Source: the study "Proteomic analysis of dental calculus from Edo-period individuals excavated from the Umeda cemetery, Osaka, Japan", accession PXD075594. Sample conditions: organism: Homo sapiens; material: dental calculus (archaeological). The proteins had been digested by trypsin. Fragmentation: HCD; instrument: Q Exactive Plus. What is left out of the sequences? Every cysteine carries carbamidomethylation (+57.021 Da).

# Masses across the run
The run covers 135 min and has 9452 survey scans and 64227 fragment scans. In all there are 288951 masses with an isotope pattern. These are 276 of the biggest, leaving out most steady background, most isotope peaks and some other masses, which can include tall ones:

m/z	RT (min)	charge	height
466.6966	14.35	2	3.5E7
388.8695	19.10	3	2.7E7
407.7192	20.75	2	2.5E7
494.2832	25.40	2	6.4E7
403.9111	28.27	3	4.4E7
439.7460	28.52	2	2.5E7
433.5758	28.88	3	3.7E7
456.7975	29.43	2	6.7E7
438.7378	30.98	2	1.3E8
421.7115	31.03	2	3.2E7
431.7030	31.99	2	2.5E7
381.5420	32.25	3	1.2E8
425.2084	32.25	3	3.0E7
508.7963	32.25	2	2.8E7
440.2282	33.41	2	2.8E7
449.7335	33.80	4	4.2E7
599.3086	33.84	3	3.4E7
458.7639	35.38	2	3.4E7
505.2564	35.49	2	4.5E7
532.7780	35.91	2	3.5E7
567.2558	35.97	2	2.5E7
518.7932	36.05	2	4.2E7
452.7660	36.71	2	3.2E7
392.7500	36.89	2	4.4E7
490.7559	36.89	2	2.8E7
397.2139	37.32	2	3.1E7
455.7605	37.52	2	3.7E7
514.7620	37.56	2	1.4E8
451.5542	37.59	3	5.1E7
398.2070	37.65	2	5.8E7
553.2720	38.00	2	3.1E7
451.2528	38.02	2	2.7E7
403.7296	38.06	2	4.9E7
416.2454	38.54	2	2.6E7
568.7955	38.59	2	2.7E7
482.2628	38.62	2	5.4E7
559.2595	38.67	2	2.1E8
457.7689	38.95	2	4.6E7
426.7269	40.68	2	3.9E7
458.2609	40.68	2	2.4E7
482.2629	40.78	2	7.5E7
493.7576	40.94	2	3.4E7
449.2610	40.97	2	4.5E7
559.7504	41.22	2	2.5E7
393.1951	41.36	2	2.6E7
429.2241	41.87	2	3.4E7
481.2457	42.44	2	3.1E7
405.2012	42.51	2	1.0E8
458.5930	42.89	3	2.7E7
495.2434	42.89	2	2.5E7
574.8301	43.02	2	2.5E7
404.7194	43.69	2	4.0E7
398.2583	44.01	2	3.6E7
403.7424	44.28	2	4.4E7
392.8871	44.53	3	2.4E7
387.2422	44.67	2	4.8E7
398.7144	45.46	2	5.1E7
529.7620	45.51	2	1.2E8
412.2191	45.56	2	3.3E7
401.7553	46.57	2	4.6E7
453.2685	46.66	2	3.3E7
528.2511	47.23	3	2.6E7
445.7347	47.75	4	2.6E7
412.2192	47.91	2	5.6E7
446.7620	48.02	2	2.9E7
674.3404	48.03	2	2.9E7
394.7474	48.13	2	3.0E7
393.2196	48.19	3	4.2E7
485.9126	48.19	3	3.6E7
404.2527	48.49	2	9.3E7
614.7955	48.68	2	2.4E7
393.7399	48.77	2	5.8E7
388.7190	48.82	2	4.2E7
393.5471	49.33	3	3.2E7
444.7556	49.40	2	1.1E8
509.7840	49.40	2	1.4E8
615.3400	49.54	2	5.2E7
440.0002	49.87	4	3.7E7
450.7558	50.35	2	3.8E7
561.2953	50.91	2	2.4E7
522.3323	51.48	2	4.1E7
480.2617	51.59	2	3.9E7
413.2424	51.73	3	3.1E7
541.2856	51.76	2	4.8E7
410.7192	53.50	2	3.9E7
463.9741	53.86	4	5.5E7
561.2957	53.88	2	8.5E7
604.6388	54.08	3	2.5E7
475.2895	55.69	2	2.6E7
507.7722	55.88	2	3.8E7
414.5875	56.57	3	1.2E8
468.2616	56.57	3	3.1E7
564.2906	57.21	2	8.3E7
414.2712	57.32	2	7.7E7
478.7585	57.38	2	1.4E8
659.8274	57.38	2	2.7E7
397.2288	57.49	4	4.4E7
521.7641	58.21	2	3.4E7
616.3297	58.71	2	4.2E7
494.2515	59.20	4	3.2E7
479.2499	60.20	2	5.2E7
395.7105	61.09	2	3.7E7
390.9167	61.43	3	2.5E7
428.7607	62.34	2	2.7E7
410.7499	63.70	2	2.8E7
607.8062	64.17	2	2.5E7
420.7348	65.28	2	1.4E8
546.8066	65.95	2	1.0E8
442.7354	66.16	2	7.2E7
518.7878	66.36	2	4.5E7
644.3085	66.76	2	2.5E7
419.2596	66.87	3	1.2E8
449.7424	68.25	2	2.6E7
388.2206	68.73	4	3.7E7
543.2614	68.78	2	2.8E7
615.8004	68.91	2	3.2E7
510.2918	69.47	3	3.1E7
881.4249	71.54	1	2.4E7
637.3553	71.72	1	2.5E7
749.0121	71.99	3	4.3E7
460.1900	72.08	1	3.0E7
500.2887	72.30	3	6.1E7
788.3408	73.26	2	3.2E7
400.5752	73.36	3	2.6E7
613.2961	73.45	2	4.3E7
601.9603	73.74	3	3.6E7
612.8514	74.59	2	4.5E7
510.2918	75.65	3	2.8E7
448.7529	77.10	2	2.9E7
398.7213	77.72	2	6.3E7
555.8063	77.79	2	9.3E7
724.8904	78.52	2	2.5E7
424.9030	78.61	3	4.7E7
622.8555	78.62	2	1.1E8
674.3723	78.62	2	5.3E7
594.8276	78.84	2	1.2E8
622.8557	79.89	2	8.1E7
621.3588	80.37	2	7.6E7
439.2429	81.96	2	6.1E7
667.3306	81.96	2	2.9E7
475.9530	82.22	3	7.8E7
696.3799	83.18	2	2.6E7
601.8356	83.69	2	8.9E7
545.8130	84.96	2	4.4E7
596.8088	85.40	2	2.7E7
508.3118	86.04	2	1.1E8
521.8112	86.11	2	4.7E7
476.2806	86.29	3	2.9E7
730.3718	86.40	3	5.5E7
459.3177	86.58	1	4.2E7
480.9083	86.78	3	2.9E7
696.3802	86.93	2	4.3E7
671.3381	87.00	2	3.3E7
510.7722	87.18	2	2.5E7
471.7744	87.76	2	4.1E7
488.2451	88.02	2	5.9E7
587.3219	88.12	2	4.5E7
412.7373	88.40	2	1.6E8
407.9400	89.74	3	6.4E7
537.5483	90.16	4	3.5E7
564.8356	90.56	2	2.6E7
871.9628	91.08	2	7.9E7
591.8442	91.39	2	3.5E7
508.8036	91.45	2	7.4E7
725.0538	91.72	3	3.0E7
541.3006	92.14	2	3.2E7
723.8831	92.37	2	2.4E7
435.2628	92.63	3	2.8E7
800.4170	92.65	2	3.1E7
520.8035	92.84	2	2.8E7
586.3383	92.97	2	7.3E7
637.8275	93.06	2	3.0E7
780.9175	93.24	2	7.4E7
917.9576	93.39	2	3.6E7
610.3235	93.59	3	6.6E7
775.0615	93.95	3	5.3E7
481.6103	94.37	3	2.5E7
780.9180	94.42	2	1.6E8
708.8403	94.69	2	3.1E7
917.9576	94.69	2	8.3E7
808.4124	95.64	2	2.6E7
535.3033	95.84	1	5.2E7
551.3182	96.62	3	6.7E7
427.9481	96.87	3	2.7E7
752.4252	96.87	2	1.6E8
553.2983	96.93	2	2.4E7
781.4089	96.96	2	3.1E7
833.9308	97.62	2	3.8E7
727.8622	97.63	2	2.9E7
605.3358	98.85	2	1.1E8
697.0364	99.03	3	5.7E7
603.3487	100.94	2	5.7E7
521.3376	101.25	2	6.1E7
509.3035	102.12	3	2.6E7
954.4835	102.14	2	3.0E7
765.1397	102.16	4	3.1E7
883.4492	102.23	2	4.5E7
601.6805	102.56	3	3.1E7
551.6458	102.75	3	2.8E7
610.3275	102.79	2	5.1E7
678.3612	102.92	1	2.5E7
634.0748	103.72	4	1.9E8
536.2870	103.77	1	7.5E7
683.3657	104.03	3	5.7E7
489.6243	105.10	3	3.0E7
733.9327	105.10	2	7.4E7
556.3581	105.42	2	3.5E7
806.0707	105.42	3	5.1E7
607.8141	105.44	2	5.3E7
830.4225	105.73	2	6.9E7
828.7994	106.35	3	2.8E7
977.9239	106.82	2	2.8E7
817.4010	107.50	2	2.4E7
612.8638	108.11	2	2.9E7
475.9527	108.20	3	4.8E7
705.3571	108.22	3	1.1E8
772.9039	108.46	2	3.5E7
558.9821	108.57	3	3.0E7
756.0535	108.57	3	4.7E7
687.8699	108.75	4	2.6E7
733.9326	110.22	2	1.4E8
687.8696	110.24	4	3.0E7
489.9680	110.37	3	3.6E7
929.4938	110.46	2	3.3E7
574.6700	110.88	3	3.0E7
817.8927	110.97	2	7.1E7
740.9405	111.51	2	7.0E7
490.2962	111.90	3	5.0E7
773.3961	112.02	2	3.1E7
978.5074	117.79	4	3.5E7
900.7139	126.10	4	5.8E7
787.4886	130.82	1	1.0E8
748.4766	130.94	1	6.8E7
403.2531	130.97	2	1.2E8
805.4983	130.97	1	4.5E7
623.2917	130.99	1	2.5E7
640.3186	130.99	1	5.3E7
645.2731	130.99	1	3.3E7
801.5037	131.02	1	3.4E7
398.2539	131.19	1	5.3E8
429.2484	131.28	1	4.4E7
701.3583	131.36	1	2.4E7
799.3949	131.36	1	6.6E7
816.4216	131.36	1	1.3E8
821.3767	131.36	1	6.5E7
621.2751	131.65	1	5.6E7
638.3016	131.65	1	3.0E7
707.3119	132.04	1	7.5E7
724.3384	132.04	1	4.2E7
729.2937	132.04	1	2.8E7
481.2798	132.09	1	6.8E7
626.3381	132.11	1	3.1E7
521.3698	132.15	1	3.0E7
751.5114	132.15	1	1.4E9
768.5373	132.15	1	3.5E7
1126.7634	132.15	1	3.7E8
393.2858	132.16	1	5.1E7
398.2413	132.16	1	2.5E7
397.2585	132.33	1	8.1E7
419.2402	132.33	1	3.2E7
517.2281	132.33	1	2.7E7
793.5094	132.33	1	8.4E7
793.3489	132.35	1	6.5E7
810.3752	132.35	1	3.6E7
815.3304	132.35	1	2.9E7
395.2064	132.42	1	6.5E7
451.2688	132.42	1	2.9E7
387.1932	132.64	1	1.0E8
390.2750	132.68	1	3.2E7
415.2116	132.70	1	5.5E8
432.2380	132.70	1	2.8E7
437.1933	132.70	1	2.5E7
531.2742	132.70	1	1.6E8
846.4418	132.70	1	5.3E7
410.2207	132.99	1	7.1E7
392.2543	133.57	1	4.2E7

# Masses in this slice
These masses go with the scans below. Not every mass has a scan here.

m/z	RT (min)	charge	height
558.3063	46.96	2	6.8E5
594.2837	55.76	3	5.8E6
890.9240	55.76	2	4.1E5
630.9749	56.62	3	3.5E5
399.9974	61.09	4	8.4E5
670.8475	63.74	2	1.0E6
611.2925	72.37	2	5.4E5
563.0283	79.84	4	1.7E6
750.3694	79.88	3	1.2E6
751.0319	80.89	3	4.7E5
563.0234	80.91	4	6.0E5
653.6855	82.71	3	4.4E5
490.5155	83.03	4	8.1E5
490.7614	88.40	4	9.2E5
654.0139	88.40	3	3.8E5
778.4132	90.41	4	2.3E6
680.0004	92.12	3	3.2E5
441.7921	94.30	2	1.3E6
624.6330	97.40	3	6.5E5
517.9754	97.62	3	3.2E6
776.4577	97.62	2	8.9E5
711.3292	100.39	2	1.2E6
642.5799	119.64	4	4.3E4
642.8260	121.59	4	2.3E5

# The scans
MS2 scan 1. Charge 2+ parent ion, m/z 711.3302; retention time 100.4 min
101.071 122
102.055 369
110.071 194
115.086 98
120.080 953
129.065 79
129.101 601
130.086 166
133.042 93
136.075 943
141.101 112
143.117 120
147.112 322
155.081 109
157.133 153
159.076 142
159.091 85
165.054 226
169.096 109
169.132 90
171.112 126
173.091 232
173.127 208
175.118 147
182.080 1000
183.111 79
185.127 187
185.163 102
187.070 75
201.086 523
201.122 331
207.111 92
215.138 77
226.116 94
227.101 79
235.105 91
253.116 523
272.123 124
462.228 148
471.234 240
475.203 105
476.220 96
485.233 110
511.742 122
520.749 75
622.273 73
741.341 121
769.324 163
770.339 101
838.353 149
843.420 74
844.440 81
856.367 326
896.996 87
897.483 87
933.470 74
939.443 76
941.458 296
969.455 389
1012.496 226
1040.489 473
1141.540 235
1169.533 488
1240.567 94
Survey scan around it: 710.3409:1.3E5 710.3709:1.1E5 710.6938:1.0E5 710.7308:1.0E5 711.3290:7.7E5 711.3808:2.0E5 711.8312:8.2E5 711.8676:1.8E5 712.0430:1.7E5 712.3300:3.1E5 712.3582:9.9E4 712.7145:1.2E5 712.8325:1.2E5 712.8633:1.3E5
Proposed sequence: TGCRFFSLAEAY
Est. probability: 99%
Labelled peaks: y1 at 182.08, y2 at 253.12, b2 at 159.08, b4 at 475.20, b5 at 622.27, b7 at 856.37, b8 at 969.46, b8^2+ at 485.23, b9 at 1040.49, b9^2+ at 520.75, b10 at 1169.53, b11 at 1240.57, y2-18 at 235.11, b7-18 at 838.35, b9-18^2+ at 511.74, a8 at 941.46, a9 at 1012.50, a10 at 1141.54, internal LA-28 at 157.13, internal AE-28 at 173.09, internal SL-28 at 173.13, internal SL-18 at 183.11, internal LA at 185.13, internal AE at 201.09, internal SL at 201.12, internal AEA at 272.12, Imm-E at 102.06, Imm-F at 120.08, Imm-C(cam) at 133.04, Imm-Y at 136.08

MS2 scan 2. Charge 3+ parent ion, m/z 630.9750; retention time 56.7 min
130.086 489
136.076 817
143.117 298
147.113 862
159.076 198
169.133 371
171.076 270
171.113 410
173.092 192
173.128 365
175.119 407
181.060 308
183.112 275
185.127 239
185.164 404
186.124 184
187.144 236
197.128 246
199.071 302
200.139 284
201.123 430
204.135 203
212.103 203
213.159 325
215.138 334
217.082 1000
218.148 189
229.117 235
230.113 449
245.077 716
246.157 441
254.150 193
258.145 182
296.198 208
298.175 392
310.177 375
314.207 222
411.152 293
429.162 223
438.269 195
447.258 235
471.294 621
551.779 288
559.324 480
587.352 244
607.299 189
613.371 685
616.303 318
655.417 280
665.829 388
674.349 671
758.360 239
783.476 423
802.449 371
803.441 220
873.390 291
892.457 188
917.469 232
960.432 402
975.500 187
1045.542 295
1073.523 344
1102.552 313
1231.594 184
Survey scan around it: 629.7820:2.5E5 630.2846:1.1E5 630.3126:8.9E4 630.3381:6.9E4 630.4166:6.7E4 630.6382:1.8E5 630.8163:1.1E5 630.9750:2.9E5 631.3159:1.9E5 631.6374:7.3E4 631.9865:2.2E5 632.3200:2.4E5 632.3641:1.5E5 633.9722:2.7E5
Proposed sequence: DETTLVEGAGDKEAIDAR picked at isotope +1
Est. probability: 99%
Labelled peaks: y1 at 175.12, y2 at 246.16, y6 at 674.35, y7 at 802.45, y8 at 917.47, y10 at 1045.54, y11 at 1102.55, y11^2+ at 551.78, y12 at 1231.59, y12^2+ at 616.30, y13^2+ at 665.83, b2 at 245.08, y12-18^2+ at 607.30, b4-18 at 429.16, a2 at 217.08, internal TLV-18 at 296.20, internal TLV at 314.21

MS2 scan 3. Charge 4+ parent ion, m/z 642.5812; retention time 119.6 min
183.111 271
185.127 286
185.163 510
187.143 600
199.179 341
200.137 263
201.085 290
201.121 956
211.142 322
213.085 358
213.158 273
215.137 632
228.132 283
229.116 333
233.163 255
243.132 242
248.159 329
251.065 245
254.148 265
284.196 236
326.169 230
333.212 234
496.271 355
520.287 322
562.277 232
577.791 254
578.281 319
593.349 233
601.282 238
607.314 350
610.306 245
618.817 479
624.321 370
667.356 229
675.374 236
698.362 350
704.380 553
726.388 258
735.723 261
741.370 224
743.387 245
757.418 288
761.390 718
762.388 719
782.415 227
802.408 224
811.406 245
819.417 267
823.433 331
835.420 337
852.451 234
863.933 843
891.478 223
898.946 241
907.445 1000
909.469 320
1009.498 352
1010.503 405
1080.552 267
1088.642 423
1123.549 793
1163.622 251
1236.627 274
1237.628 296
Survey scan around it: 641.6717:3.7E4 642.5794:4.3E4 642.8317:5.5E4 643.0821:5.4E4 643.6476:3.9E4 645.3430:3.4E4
Proposed sequence: M(+15.99)SQLERNIETIINTFHQYSVK
Est. probability: 90%
Labelled peaks: y3 at 333.21, y4 at 496.27, y5 at 624.32, y6 at 761.39, y8 at 1009.50, y9 at 1123.55, y9^2+ at 562.28, y10 at 1236.63, y10^2+ at 618.82, y18^3+ at 735.72, y5-17 at 607.31, y6-18 at 743.39, y10-17^2+ at 610.31, b7-64 at 811.41, b10-17^2+ at 601.28, y8 isotope at 1010.50, y10 isotope at 1237.63

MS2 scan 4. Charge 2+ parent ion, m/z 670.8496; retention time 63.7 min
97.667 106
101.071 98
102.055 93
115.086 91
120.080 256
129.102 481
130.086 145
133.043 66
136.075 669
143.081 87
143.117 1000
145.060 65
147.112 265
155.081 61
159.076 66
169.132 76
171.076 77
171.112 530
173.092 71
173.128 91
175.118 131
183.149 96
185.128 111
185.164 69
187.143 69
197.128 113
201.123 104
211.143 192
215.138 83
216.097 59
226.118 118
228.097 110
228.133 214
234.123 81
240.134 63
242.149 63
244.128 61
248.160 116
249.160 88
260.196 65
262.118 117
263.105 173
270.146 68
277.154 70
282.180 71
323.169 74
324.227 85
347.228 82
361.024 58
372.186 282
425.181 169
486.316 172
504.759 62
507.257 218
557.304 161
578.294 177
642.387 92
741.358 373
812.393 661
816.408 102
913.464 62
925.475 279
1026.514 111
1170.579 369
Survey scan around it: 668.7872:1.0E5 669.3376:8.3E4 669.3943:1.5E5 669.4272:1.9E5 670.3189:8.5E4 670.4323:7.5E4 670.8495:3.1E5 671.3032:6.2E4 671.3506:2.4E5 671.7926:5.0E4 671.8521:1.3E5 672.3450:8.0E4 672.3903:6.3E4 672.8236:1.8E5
Proposed sequence: AVGSTLAYACVTK
Est. probability: 99%
Labelled peaks: y1 at 147.11, y2 at 248.16, y3 at 347.23, y4 at 507.26, y5 at 578.29, y6 at 741.36, y7 at 812.39, y8 at 925.48, y9 at 1026.51, y11 at 1170.58, b2 at 171.11, b3 at 228.13, y1-18 at 129.10, y1-17 at 130.09, y9-18^2+ at 504.76, a2 at 143.12, internal GS at 145.06, internal VT-28 at 173.13, internal LA at 185.13, internal TL-28 at 187.14, internal TL-18 at 197.13, internal VT at 201.12, internal TL at 215.14, internal VGS-18 at 226.12, internal VGS at 244.13, Imm-C(cam) at 133.04, Imm-Y at 136.08

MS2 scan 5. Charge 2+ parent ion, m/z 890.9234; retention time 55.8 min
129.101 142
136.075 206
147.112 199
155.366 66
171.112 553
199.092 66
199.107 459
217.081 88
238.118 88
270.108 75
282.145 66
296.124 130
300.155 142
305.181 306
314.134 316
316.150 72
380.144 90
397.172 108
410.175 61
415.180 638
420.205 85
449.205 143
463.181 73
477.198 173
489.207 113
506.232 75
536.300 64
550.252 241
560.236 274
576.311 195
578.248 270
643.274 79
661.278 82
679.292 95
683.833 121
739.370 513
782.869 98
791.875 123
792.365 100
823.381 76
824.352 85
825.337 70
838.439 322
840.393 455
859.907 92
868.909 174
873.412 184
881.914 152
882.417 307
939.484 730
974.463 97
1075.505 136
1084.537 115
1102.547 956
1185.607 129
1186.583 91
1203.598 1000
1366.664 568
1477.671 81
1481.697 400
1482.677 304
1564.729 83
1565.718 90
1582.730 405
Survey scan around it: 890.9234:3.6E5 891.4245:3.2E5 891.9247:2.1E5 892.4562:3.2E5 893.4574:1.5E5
Proposed sequence: TPTDYTYTVYRDGTK
Est. probability: 99%
Labelled peaks: y1 at 147.11, y3 at 305.18, y4 at 420.21, y5 at 576.31, y6 at 739.37, y7 at 838.44, y8 at 939.48, y9 at 1102.55, y10 at 1203.60, y11 at 1366.66, y11^2+ at 683.83, y12 at 1481.70, y13 at 1582.73, y13^2+ at 791.88, y14^2+ at 840.39, b2 at 199.11, b3 at 300.16, b4 at 415.18, b5 at 578.25, b6 at 679.29, y1-18 at 129.10, y9-18 at 1084.54, y10-17 at 1186.58, y13-18 at 1564.73, y13-17 at 1565.72, y13-18^2+ at 782.87, b3-18 at 282.15, b4-18 at 397.17, b5-18 at 560.24, b6-18 at 661.28, b7-18 at 824.35, a2 at 171.11, a5 at 550.25, parent-18^2+ at 881.91, parent-17^2+ at 882.42, internal TD at 217.08, internal PTD-18 at 296.12, internal PTD at 314.13, internal TDY at 380.14, internal PTDY at 477.20, Imm-Y at 136.08

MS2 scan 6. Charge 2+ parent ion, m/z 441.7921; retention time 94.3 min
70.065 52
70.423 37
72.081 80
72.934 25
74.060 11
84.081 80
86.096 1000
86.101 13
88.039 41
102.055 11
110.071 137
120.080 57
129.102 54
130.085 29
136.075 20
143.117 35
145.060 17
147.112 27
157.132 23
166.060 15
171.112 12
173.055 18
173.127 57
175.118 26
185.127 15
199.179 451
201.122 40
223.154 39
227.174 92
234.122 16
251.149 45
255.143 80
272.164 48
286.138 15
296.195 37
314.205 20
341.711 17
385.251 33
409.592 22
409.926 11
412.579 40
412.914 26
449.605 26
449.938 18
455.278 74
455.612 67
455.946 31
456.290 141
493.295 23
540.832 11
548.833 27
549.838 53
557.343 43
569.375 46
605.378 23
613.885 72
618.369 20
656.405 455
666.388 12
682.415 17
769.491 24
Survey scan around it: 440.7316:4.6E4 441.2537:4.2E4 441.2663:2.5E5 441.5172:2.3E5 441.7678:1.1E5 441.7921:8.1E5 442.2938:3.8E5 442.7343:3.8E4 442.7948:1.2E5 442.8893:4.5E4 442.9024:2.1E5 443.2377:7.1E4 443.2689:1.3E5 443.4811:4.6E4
Proposed sequence: LLSLALPR
Est. probability: 99%
Labelled peaks: y1 at 175.12, y3 at 385.25, y4 at 456.29, y5 at 569.38, y6 at 656.41, y7 at 769.49, b2 at 227.17, b3 at 314.21, y2-17 at 255.14, b3-18 at 296.20, a2 at 199.18, internal LA-28 at 157.13, internal LS-28 at 173.13, internal LA at 185.13, internal LS at 201.12, Imm-P at 70.07, Imm-L/I at 86.10

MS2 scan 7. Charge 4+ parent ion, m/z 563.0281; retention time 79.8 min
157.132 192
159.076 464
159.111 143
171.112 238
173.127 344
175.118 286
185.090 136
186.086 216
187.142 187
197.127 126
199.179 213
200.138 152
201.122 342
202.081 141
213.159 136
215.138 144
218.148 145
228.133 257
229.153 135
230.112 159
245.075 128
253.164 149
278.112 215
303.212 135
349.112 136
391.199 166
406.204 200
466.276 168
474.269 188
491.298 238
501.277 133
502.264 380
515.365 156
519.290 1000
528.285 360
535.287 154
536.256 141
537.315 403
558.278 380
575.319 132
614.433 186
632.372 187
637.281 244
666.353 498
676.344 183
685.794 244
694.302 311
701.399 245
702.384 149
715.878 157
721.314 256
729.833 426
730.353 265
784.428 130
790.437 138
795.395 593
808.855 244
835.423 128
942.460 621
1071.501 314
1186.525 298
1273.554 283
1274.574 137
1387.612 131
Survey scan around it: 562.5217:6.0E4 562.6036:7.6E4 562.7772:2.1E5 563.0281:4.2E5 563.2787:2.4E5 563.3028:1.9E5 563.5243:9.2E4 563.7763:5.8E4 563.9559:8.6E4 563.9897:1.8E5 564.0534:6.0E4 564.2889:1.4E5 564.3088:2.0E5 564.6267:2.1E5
Proposed sequence: KYNLISAANSDEFEEAYRK picked at isotope +1
Est. probability: 99%
Labelled peaks: y2 at 303.21, y3 at 466.28, y4 at 537.32, y5 at 666.35, y6 at 795.40, y7 at 942.46, y8 at 1071.50, y8^2+ at 536.26, y9 at 1186.53, y10 at 1273.55, y10^2+ at 637.28, y11 at 1387.61, y11^2+ at 694.30, y12^2+ at 729.83, y14^2+ at 808.86, b3 at 406.20, b4 at 519.29, b5 at 632.37, b7 at 790.44, y11-17^2+ at 685.79, y12-17^2+ at 721.31, b4-18 at 501.28, b4-17 at 502.26, b6-18 at 701.40, b6-17 at 702.38, a4 at 491.30, parent-18^4+ at 558.28, internal SA at 159.08, internal IS-28 at 173.13, internal AN at 186.09, internal NL-28 at 200.14, internal IS at 201.12, internal NS at 202.08, internal NL at 228.13, internal SAA at 230.11, internal DE at 245.08, internal YN at 278.11

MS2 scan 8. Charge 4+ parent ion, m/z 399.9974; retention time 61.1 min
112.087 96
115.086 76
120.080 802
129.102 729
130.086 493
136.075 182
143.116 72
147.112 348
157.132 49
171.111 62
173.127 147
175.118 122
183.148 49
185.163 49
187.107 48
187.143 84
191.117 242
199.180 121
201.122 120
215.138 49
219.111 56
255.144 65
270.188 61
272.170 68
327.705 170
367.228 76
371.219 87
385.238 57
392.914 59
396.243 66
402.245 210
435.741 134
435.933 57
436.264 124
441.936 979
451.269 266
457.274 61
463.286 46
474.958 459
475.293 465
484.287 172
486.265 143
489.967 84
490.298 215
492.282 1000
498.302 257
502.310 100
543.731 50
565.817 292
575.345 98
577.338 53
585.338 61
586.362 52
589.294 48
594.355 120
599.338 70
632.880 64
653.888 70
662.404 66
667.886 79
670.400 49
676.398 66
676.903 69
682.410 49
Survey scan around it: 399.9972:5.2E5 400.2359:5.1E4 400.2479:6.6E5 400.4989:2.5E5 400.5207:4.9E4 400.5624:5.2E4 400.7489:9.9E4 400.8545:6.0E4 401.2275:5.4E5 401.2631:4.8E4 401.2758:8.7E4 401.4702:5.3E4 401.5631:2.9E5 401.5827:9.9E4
Proposed sequence: RLIDRPLRPSFVK
Est. probability: 99%
Labelled peaks: y1 at 147.11, y5 at 577.34, b2 at 270.19, b4 at 498.30, b5^2+ at 327.71, b10^3+ at 402.25, b11^2+ at 676.40, b11^3+ at 451.27, b12^3+ at 484.29, y1-18 at 129.10, y1-17 at 130.09, y8-18^2+ at 463.29, y10-17^2+ at 599.34, b8-17^2+ at 502.31, b10-17^2+ at 594.36, b11-17^2+ at 667.89, Imm-R-17 at 112.09, Imm-F at 120.08, b11^2+ isotope at 676.90

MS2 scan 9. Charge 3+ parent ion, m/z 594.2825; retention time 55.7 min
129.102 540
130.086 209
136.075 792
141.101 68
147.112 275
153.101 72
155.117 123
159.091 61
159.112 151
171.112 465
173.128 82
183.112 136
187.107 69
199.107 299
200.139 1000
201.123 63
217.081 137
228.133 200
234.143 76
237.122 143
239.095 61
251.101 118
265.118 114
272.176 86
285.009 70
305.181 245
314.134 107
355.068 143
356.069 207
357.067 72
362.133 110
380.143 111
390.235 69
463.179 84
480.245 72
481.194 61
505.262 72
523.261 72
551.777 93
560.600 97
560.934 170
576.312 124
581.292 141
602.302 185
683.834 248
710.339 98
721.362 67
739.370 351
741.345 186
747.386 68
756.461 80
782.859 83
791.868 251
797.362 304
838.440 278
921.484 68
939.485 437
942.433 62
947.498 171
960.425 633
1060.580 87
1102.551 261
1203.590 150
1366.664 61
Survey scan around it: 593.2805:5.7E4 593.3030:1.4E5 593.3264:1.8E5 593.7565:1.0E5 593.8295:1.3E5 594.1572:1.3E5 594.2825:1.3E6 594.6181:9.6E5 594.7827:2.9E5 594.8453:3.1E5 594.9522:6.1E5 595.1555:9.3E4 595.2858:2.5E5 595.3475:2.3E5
Same neutral mass as scan 5, in a different charge state and at about the same time. Recurring here: scan 5's y6, y7, y8, y9, y10, y11, y11^2+ and y13^2+.
Proposed sequence: TPTDYTYTVYRDGTK
Est. probability: 99%
Labelled peaks: y1 at 147.11, y3 at 305.18, y5 at 576.31, y6 at 739.37, y7 at 838.44, y8 at 939.49, y9 at 1102.55, y9^2+ at 551.78, y10 at 1203.59, y10^2+ at 602.30, y11 at 1366.66, y11^2+ at 683.83, y12^2+ at 741.35, y13^2+ at 791.87, y14^3+ at 560.60, b2 at 199.11, y1-18 at 129.10, y1-17 at 130.09, y6-18 at 721.36, y8-18 at 921.48, y13-18^2+ at 782.86, a2 at 171.11, internal TV-28 at 173.13, internal TV-18 at 183.11, internal TV at 201.12, internal TD at 217.08, internal YT-28 at 237.12, internal YT at 265.12, internal PTD at 314.13, internal TDY-18 at 362.13, internal TDY at 380.14, internal TDYT at 481.19, Imm-Y at 136.08, y14^3+ isotope at 560.93

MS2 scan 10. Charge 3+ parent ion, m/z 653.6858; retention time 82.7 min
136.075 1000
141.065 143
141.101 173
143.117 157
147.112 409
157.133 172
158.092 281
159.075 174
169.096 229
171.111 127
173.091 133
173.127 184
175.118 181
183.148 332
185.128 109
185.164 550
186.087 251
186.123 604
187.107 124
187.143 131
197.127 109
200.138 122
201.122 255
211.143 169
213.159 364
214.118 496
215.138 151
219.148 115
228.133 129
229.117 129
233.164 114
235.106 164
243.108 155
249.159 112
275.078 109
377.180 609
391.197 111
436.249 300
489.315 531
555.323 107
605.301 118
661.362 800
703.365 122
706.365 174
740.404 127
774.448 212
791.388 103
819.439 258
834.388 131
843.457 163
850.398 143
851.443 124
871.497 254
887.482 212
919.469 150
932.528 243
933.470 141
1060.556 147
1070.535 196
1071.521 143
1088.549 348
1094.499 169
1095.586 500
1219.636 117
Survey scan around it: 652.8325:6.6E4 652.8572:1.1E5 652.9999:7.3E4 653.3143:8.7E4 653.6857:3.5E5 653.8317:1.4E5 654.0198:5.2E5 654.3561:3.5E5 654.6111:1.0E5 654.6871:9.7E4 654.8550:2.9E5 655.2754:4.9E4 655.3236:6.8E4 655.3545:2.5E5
Proposed sequence: NAGILRDFGGSPIGN(+0.98)SRVK
Est. probability: 98%
Labelled peaks: y1 at 147.11, y4 at 489.32, y6 at 661.36, y7 at 774.45, y8 at 871.50, y8^2+ at 436.25, y12 at 1219.64, b2 at 186.09, b3 at 243.11, b7 at 740.40, b8 at 887.48, b11 at 1088.55, b11-18 at 1070.54, b11-17 at 1071.52, a2 at 158.09, a11 at 1060.56

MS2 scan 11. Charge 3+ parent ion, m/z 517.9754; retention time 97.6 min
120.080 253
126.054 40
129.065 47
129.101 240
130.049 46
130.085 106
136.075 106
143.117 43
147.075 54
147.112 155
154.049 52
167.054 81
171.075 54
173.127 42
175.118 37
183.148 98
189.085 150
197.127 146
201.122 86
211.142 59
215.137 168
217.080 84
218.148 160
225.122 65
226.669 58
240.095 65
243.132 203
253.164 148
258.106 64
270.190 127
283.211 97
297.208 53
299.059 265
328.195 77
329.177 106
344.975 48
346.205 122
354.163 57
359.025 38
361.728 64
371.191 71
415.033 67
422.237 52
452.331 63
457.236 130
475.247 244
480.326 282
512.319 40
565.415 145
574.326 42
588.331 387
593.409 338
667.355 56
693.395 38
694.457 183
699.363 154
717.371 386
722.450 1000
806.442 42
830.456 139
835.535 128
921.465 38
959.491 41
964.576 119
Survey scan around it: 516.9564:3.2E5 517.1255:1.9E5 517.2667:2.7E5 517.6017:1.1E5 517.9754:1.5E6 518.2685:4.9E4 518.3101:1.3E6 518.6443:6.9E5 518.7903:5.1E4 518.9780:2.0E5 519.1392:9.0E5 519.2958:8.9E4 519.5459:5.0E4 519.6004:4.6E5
Proposed sequence: LRPLLEIEIEQAK
Est. probability: 99%
Labelled peaks: y1 at 147.11, y2 at 218.15, y3 at 346.21, y4 at 475.25, y5 at 588.33, y6 at 717.37, y7 at 830.46, y8 at 959.49, b2 at 270.19, b4 at 480.33, b5 at 593.41, b5^2+ at 297.21, b6 at 722.45, b6^2+ at 361.73, b7 at 835.54, b8 at 964.58, y1-18 at 129.10, y1-17 at 130.09, y2-17 at 201.12, y3-18 at 328.20, y3-17 at 329.18, y4-18 at 457.24, y6-18 at 699.36, b2-17 at 253.16, b3-18^2+ at 175.12, a4 at 452.33, a5 at 565.42, a6 at 694.46, internal PL-28 at 183.15, internal PL at 211.14, internal LE-28 at 215.14, internal LE-18 at 225.12, internal EQ-18 at 240.10, internal LE at 243.13, internal EQ at 258.11, internal IEQ at 371.19

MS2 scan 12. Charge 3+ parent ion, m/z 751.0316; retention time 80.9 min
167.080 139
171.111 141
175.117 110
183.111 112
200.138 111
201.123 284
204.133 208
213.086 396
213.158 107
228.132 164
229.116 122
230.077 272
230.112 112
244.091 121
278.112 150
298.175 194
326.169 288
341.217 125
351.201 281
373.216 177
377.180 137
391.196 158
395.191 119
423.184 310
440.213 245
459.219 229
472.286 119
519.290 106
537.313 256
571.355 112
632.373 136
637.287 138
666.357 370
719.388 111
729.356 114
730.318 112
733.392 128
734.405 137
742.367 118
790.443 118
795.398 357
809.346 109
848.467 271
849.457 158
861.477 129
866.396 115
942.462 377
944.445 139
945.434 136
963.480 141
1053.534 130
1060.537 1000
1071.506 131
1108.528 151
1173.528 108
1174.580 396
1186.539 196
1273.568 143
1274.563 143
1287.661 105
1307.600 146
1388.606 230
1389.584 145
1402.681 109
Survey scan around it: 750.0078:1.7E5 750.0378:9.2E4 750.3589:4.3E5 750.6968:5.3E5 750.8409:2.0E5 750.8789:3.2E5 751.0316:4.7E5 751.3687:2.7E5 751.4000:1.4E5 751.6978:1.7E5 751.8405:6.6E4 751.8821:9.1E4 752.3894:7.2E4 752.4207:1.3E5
Proposed sequence: KYNLISAAN(+0.98)SDEFEEAYRK picked at isotope +2
Est. probability: 90%
Labelled peaks: y4 at 537.31, y5 at 666.36, y6 at 795.40, y7 at 942.46, y8 at 1071.51, y9 at 1186.54, y10 at 1273.57, y10^2+ at 637.29, y11 at 1388.61, y12^2+ at 730.32, y14^2+ at 809.35, b4 at 519.29, b5 at 632.37, b7 at 790.44, b8 at 861.48, b12 at 1307.60, b6-18^2+ at 351.20, internal SAA at 230.11, internal NLI at 341.22, internal YNL at 391.20, y10 isotope at 1274.56

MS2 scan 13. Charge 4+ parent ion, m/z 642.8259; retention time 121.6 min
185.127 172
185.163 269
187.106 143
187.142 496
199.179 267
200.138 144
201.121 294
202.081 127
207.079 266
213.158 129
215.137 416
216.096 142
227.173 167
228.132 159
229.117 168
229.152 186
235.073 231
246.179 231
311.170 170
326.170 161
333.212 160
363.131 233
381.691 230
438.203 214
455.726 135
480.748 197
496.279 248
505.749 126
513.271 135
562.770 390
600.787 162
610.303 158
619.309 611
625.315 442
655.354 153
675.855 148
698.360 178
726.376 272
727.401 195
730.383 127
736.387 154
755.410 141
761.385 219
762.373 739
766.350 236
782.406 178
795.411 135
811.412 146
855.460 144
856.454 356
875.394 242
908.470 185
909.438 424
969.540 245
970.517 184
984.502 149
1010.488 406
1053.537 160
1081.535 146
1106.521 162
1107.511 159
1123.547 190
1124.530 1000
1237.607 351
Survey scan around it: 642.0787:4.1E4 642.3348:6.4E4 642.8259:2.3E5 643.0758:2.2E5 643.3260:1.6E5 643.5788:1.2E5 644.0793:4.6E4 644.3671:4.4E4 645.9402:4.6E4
Against scan 3, this peptide measures about 0.98 Da heavier. Recurring here: that scan's y3 and y4. Shifted by that mass, divided by the ion's charge: scan 3's y5 to 625.32, y6 to 762.37, y8 to 1010.49, y9 to 1124.53, y9^2+ to 562.77.
Proposed sequence: M(+15.99)SQLERNIETIINTFHQ(+0.98)YSVK
Est. probability: 98%
Labelled peaks: y2 at 246.18, y3 at 333.21, y4 at 496.28, y5 at 625.32, y6 at 762.37, y6^2+ at 381.69, y7 at 909.44, y8 at 1010.49, y8^2+ at 505.75, y9 at 1124.53, y9^2+ at 562.77, y10 at 1237.61, y10^2+ at 619.31, y11^2+ at 675.86, y12^2+ at 726.38, y17^3+ at 698.36, b2 at 235.07, b3 at 363.13, b7 at 875.39, b7^2+ at 438.20, y2-17 at 229.15, y9-18 at 1106.52, y9-17 at 1107.51, y10-18^2+ at 610.30, b10-18^2+ at 600.79, a2 at 207.08, internal SV at 187.11, internal TI-28 at 187.14, internal II-28 at 199.18, internal NI-28 at 200.14, internal TI at 215.14, internal SQ at 216.10, internal II at 227.17, internal NI at 228.13, internal LERN at 513.27

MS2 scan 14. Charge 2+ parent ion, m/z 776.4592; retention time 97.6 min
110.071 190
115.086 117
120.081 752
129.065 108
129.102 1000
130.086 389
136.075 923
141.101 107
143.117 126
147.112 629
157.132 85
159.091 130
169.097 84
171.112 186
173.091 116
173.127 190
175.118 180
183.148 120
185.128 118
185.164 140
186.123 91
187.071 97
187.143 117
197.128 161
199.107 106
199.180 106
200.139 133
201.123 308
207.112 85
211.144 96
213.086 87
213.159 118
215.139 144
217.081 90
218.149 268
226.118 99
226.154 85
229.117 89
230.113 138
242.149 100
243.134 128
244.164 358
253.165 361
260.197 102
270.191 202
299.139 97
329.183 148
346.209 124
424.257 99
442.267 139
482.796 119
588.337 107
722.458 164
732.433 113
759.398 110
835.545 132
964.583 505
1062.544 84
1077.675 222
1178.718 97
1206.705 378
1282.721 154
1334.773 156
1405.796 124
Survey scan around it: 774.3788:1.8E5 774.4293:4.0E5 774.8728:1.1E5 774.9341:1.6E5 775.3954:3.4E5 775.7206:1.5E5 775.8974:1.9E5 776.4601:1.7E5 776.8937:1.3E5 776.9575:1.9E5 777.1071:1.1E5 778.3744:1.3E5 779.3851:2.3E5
The same neutral mass as scan 11, in a different charge state and at about the same time. The peaks in common include scan 11's b2, b6, b7, b8, y1, y2, y3 and y5.
Proposed sequence: LRPLLEIEIEQAK
Est. probability: 99%
Labelled peaks: y1 at 147.11, y2 at 218.15, y3 at 346.21, y5 at 588.34, y11 at 1282.72, b2 at 270.19, b6 at 722.46, b7 at 835.55, b8 at 964.58, b8^2+ at 482.80, b9 at 1077.68, b10 at 1206.71, b11 at 1334.77, b12 at 1405.80, y1-18 at 129.10, y1-17 at 130.09, y2-18 at 200.14, y2-17 at 201.12, y3-17 at 329.18, b2-17 at 253.17, a10 at 1178.72

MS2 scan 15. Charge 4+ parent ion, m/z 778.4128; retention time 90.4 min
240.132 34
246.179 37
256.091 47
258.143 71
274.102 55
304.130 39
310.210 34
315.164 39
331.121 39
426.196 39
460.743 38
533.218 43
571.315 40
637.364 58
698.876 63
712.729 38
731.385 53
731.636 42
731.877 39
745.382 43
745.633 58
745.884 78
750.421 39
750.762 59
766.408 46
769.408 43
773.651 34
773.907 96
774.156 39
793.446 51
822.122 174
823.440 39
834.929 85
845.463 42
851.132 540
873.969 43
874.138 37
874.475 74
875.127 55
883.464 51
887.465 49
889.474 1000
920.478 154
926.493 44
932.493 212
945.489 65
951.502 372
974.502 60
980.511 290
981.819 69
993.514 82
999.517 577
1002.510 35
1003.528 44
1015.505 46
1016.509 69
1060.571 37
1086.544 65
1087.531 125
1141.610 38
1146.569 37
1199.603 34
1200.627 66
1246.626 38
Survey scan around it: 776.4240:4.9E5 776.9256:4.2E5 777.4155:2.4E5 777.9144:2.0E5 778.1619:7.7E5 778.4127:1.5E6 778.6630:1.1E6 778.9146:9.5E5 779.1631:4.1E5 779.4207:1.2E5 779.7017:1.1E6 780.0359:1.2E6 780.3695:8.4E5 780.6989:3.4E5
Proposed sequence: LGSGEDSSQIIVRVPPRTAPEPGETVYVR picked at isotope +1
Est. probability: 98%
Labelled peaks: y5 at 637.36, y6 at 766.41, y7 at 823.44, y8 at 920.48, y8^2+ at 460.74, y10 at 1146.57, y15^2+ at 834.93, y19^3+ at 712.73, y20^3+ at 750.42, y22^3+ at 822.12, y23^3+ at 851.13, y24^3+ at 889.47, y25^3+ at 932.49, y26^3+ at 951.50, y27^3+ at 980.51, y28^3+ at 999.52, b3 at 258.14, b4 at 315.16, b11 at 1087.53, y11-18 at 1199.60, y18-17^2+ at 1003.53, b3-18 at 240.13, b5-18 at 426.20, b17-18^2+ at 887.47, parent-18^4+ at 773.65, parent-17^4+ at 773.91, internal SGE-18 at 256.09, internal SGE at 274.10, internal GSGE at 331.12, y20^3+ isotope at 750.76, parent-17^4+ isotope at 774.16

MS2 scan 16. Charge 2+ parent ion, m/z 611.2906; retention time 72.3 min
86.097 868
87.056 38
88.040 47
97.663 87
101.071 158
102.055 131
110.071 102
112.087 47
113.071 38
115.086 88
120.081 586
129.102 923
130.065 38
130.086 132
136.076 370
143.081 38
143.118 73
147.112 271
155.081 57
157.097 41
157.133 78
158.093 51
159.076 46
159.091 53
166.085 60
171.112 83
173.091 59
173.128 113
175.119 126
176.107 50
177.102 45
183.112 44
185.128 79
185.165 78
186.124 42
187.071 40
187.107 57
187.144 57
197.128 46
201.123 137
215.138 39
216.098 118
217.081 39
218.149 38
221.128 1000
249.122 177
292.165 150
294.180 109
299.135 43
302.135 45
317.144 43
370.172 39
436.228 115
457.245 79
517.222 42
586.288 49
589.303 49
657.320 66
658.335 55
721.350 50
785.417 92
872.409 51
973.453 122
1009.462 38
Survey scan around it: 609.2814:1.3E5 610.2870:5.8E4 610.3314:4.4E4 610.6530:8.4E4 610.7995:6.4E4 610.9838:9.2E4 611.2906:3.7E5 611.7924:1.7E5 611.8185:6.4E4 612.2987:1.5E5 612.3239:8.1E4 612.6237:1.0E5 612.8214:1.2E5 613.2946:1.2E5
Proposed sequence: TFTNTAEYKF
Est. probability: 90%
Labelled peaks: y1 at 166.09, y2 at 294.18, y3 at 457.25, y4 at 586.29, y5 at 657.32, y7 at 872.41, y8 at 973.45, b2 at 249.12, a2 at 221.13, internal TNT-18 at 299.14, internal TAE at 302.14, internal TNT at 317.14, Imm-N at 87.06, Imm-E at 102.06, Imm-F at 120.08, Imm-Y at 136.08

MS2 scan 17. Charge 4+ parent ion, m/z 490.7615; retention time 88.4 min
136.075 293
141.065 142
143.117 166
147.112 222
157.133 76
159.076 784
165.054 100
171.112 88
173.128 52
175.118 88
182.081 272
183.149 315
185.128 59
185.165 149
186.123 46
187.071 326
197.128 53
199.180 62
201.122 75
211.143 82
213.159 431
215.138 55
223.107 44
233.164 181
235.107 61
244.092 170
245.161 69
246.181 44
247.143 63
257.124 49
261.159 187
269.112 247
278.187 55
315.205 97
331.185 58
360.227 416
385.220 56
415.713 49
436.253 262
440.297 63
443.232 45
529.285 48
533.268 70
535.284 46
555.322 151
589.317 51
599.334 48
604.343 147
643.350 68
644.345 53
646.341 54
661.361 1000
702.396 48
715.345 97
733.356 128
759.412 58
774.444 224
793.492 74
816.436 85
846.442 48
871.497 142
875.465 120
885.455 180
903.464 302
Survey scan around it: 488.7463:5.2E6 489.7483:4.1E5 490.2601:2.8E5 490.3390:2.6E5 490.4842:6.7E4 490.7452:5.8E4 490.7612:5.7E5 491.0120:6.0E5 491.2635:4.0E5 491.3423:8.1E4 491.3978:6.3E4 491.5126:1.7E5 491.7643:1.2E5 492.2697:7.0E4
Compared with scan 10, the neutral mass is about 0.98 Da heavier. Shared peaks include scan 10's y1, y6, y7, y8 and y8^2+. Moved by the same mass: scan 10's b2 to 187.07, b3 to 244.09.
Proposed sequence: N(+0.98)AGILRDFGGSPIGN(+0.98)SRVK
Est. probability: 98%
Labelled peaks: y1 at 147.11, y2 at 246.18, y4^2+ at 245.16, y5 at 604.34, y6 at 661.36, y6^2+ at 331.19, y7 at 774.44, y8 at 871.50, y8^2+ at 436.25, y15^3+ at 535.28, b2 at 187.07, b3 at 244.09, y6-18 at 643.35, a2 at 159.08, internal LRD at 385.22, internal GILR at 440.30

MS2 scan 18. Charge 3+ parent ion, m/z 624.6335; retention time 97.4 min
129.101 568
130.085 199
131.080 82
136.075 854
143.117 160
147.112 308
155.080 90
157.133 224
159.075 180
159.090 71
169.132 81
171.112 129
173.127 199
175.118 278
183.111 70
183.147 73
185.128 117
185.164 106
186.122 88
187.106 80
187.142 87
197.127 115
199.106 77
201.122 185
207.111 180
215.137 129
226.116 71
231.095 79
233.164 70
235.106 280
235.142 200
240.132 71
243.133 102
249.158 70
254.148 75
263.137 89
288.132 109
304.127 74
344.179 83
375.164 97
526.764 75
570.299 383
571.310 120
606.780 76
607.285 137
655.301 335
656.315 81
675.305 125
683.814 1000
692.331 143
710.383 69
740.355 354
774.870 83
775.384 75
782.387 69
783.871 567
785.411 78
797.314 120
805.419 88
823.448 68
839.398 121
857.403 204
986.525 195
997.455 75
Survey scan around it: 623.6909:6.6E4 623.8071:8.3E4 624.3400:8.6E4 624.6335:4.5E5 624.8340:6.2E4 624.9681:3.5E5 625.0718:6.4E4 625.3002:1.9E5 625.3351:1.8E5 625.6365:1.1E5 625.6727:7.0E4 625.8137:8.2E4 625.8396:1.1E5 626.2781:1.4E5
Proposed sequence: ASFSLGPCGRGPDFFTR
Est. probability: 99%
Labelled peaks: y1 at 175.12, y4 at 570.30, y6 at 782.39, y7 at 839.40, y9^2+ at 526.76, y10^2+ at 606.78, y11^2+ at 655.30, y12^2+ at 683.81, y13^2+ at 740.36, y14^2+ at 783.87, y15^2+ at 857.40, b2 at 159.08, y12-17^2+ at 675.31, y14-18^2+ at 774.87, b3-18 at 288.13, b4-18 at 375.16, a2 at 131.08

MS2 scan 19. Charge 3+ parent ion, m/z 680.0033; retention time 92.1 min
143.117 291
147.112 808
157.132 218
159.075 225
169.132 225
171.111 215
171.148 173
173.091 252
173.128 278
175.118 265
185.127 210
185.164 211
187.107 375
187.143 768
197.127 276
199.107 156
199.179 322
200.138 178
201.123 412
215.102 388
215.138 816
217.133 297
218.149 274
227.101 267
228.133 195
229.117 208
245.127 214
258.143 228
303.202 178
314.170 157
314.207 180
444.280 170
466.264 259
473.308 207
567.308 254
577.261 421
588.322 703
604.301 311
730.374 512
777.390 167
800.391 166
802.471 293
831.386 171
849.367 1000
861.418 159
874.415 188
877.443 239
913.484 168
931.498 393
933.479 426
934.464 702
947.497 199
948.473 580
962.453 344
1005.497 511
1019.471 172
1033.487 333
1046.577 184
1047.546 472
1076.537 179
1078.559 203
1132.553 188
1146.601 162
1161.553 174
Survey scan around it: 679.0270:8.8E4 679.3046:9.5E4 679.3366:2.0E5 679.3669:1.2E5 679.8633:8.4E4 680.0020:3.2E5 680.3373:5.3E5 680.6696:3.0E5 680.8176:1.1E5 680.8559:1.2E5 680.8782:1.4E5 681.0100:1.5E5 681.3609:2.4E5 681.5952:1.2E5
Proposed sequence: TTYRDPDLAAGFYTYGVK
Est. probability: 99%
Labelled peaks: y1 at 147.11, y3 at 303.20, y4 at 466.26, y5 at 567.31, y6 at 730.37, y7 at 877.44, y8 at 934.46, y9 at 1005.50, y10 at 1076.54, b7 at 849.37, b8 at 962.45, b9 at 1033.49, b11 at 1161.55

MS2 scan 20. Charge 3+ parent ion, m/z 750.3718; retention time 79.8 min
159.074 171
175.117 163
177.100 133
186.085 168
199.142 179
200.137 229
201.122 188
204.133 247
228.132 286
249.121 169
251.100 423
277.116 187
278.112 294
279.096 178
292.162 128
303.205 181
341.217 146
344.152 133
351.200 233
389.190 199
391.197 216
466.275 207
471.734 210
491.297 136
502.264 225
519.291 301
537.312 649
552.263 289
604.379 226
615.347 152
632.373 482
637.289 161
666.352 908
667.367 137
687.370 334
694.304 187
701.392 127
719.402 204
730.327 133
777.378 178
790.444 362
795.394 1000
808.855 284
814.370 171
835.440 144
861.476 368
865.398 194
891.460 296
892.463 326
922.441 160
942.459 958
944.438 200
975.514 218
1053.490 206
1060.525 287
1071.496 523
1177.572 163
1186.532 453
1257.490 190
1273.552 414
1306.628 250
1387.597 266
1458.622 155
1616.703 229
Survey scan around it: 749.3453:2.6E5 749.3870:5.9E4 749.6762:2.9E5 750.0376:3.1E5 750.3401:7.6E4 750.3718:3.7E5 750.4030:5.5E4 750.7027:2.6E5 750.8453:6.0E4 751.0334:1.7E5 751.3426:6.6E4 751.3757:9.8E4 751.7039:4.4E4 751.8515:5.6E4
Proposed sequence: KYNLISAANSDEFEEAYRK picked at isotope +1
Est. probability: 99%
Labelled peaks: y2 at 303.21, y3 at 466.28, y4 at 537.31, y5 at 666.35, y6 at 795.39, y7 at 942.46, y7^2+ at 471.73, y8 at 1071.50, y9 at 1186.53, y10 at 1273.55, y10^2+ at 637.29, y11 at 1387.60, y11^2+ at 694.30, y12 at 1458.62, y14 at 1616.70, y14^2+ at 808.86, y15^2+ at 865.40, b2 at 292.16, b4 at 519.29, b5 at 632.37, b6 at 719.40, b7 at 790.44, b8 at 861.48, b9 at 975.51, b11 at 1177.57, b12 at 1306.63, y6-18 at 777.38, y6-18^2+ at 389.19, y8-18 at 1053.49, b4-17 at 502.26, b5-17 at 615.35, b6-18 at 701.39, b6-18^2+ at 351.20, a4 at 491.30, a5 at 604.38, internal SA at 159.07, internal AN at 186.09, internal NL-28 at 200.14, internal IS at 201.12, internal NL at 228.13, internal EF-28 at 249.12, internal EF at 277.12, internal YN at 278.11, internal NLI at 341.22, internal SAAN at 344.15, internal YNL at 391.20

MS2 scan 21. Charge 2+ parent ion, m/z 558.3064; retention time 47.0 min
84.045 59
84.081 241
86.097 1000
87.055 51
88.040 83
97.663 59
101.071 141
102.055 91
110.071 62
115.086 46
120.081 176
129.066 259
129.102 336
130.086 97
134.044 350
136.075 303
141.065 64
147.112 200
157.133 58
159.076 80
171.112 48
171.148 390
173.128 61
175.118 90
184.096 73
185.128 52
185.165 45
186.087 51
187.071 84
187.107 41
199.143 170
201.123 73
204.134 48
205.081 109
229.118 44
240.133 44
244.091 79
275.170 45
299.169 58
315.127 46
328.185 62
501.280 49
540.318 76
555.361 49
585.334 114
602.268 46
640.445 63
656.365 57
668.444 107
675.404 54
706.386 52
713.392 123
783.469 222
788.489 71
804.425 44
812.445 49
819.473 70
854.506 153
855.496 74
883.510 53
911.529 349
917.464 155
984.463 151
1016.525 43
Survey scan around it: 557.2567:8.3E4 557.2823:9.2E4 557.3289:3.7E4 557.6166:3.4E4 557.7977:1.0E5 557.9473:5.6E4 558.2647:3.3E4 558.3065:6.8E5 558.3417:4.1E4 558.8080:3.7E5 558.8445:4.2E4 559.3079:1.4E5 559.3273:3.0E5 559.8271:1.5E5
Proposed sequence: VVVRTLDAGAD
Est. probability: 99%
Labelled peaks: y1 at 134.04, y2 at 205.08, y9 at 917.46, y10 at 1016.53, b2 at 199.14, b5 at 555.36, b6 at 668.44, b7 at 783.47, b8 at 854.51, b9 at 911.53, y2-18 at 187.07, y3-18 at 244.09, y4-18 at 315.13, a2 at 171.15, a6 at 640.45, internal AG-28 at 101.07, internal AG at 129.07, internal LD-28 at 201.12, internal LD at 229.12, Imm-L/I at 86.10, Imm-D at 88.04

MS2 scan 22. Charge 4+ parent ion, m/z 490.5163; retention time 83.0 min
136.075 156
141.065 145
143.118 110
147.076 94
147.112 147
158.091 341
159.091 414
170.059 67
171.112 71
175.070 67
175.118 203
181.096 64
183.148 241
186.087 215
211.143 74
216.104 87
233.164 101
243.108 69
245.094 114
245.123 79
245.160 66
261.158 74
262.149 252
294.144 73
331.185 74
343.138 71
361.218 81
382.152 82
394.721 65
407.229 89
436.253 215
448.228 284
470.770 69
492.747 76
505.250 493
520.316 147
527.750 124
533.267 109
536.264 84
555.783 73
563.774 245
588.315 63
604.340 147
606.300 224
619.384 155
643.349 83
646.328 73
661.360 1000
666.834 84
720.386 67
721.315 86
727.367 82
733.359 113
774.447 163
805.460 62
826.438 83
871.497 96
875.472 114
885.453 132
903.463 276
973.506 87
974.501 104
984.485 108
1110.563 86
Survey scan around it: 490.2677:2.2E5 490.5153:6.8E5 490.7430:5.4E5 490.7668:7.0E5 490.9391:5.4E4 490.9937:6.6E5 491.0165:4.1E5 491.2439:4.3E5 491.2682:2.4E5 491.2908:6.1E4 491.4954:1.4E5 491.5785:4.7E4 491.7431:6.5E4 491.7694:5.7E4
The same neutral mass as scan 10, at another charge and at about the same time. Shared peaks include that scan's b2, b3, y1, y6, y7, y8 and y8^2+.
Proposed sequence: NAGILRDFGGSPIGN(+0.98)SRVK
Est. probability: 85%
Labelled peaks: y1 at 147.11, y4^2+ at 245.16, y5 at 604.34, y6 at 661.36, y6^2+ at 331.19, y7 at 774.45, y8 at 871.50, y8^2+ at 436.25, b2 at 186.09, b3 at 243.11, y6-18 at 643.35, b10-17 at 984.49, b10-17^2+ at 492.75, b11-17^2+ at 536.26, a2 at 158.09

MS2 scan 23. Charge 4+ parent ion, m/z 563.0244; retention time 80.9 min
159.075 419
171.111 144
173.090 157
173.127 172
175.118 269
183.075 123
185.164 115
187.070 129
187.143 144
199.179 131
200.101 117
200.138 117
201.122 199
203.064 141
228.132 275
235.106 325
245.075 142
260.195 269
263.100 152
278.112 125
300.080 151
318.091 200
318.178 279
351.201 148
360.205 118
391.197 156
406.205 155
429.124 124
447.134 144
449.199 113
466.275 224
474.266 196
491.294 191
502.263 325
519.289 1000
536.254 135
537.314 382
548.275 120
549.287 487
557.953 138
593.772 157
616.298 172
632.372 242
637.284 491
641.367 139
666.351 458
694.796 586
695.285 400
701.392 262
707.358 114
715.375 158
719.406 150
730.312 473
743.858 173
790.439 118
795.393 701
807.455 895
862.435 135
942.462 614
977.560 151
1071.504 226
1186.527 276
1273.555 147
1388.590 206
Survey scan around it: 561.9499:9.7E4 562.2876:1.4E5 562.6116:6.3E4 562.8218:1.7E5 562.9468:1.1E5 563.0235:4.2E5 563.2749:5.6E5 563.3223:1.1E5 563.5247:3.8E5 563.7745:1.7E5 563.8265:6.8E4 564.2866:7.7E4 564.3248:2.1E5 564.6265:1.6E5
Proposed sequence: KYNLISAAN(+0.98)SDEFEEAYRK
Est. probability: 90%
Labelled peaks: y3 at 466.28, y4 at 537.31, y5 at 666.35, y6 at 795.39, y7 at 942.46, y8 at 1071.50, y8^2+ at 536.25, y9 at 1186.53, y9^2+ at 593.77, y10 at 1273.56, y10^2+ at 637.28, y11 at 1388.59, y11^2+ at 694.80, y12^2+ at 730.31, b3 at 406.21, b4 at 519.29, b5 at 632.37, b6 at 719.41, b6^2+ at 360.21, b7 at 790.44, b4-17 at 502.26, b6-18 at 701.39, b6-18^2+ at 351.20, a4 at 491.29, internal SA at 159.08, internal IS-28 at 173.13, internal AN(+0.98) at 187.07, internal NL-28 at 200.14, internal IS at 201.12, internal N(+0.98)S at 203.06, internal NL at 228.13, internal AY at 235.11, internal DE at 245.08, internal YN at 278.11, internal N(+0.98)SD-18 at 300.08, internal N(+0.98)SD at 318.09, internal YNL at 391.20, internal N(+0.98)SDE at 447.13

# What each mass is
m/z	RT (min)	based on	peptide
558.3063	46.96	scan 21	VVVRTLDAGAD
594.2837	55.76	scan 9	TPTDYTYTVYRDGTK
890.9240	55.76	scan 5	TPTDYTYTVYRDGTK
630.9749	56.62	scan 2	DETTLVEGAGDKEAIDAR picked at isotope +1
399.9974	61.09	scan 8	RLIDRPLRPSFVK
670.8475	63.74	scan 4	AVGSTLAYACVTK
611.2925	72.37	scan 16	TFTNTAEYKF
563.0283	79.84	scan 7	KYNLISAANSDEFEEAYRK picked at isotope +1
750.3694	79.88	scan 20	KYNLISAANSDEFEEAYRK picked at isotope +1
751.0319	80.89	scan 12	KYNLISAAN(+0.98)SDEFEEAYRK picked at isotope +2
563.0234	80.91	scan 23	KYNLISAAN(+0.98)SDEFEEAYRK
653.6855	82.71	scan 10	NAGILRDFGGSPIGN(+0.98)SRVK
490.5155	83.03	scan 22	NAGILRDFGGSPIGN(+0.98)SRVK
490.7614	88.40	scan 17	N(+0.98)AGILRDFGGSPIGN(+0.98)SRVK
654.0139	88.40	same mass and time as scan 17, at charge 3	N(+0.98)AGILRDFGGSPIGN(+0.98)SRVK
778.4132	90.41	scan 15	LGSGEDSSQIIVRVPPRTAPEPGETVYVR picked at isotope +1
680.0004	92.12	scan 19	TTYRDPDLAAGFYTYGVK
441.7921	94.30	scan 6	LLSLALPR
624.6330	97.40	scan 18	ASFSLGPCGRGPDFFTR
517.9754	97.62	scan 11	LRPLLEIEIEQAK
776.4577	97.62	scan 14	LRPLLEIEIEQAK
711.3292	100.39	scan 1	TGCRFFSLAEAY
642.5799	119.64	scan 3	M(+15.99)SQLERNIETIINTFHQYSVK
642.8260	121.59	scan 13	M(+15.99)SQLERNIETIINTFHQ(+0.98)YSVK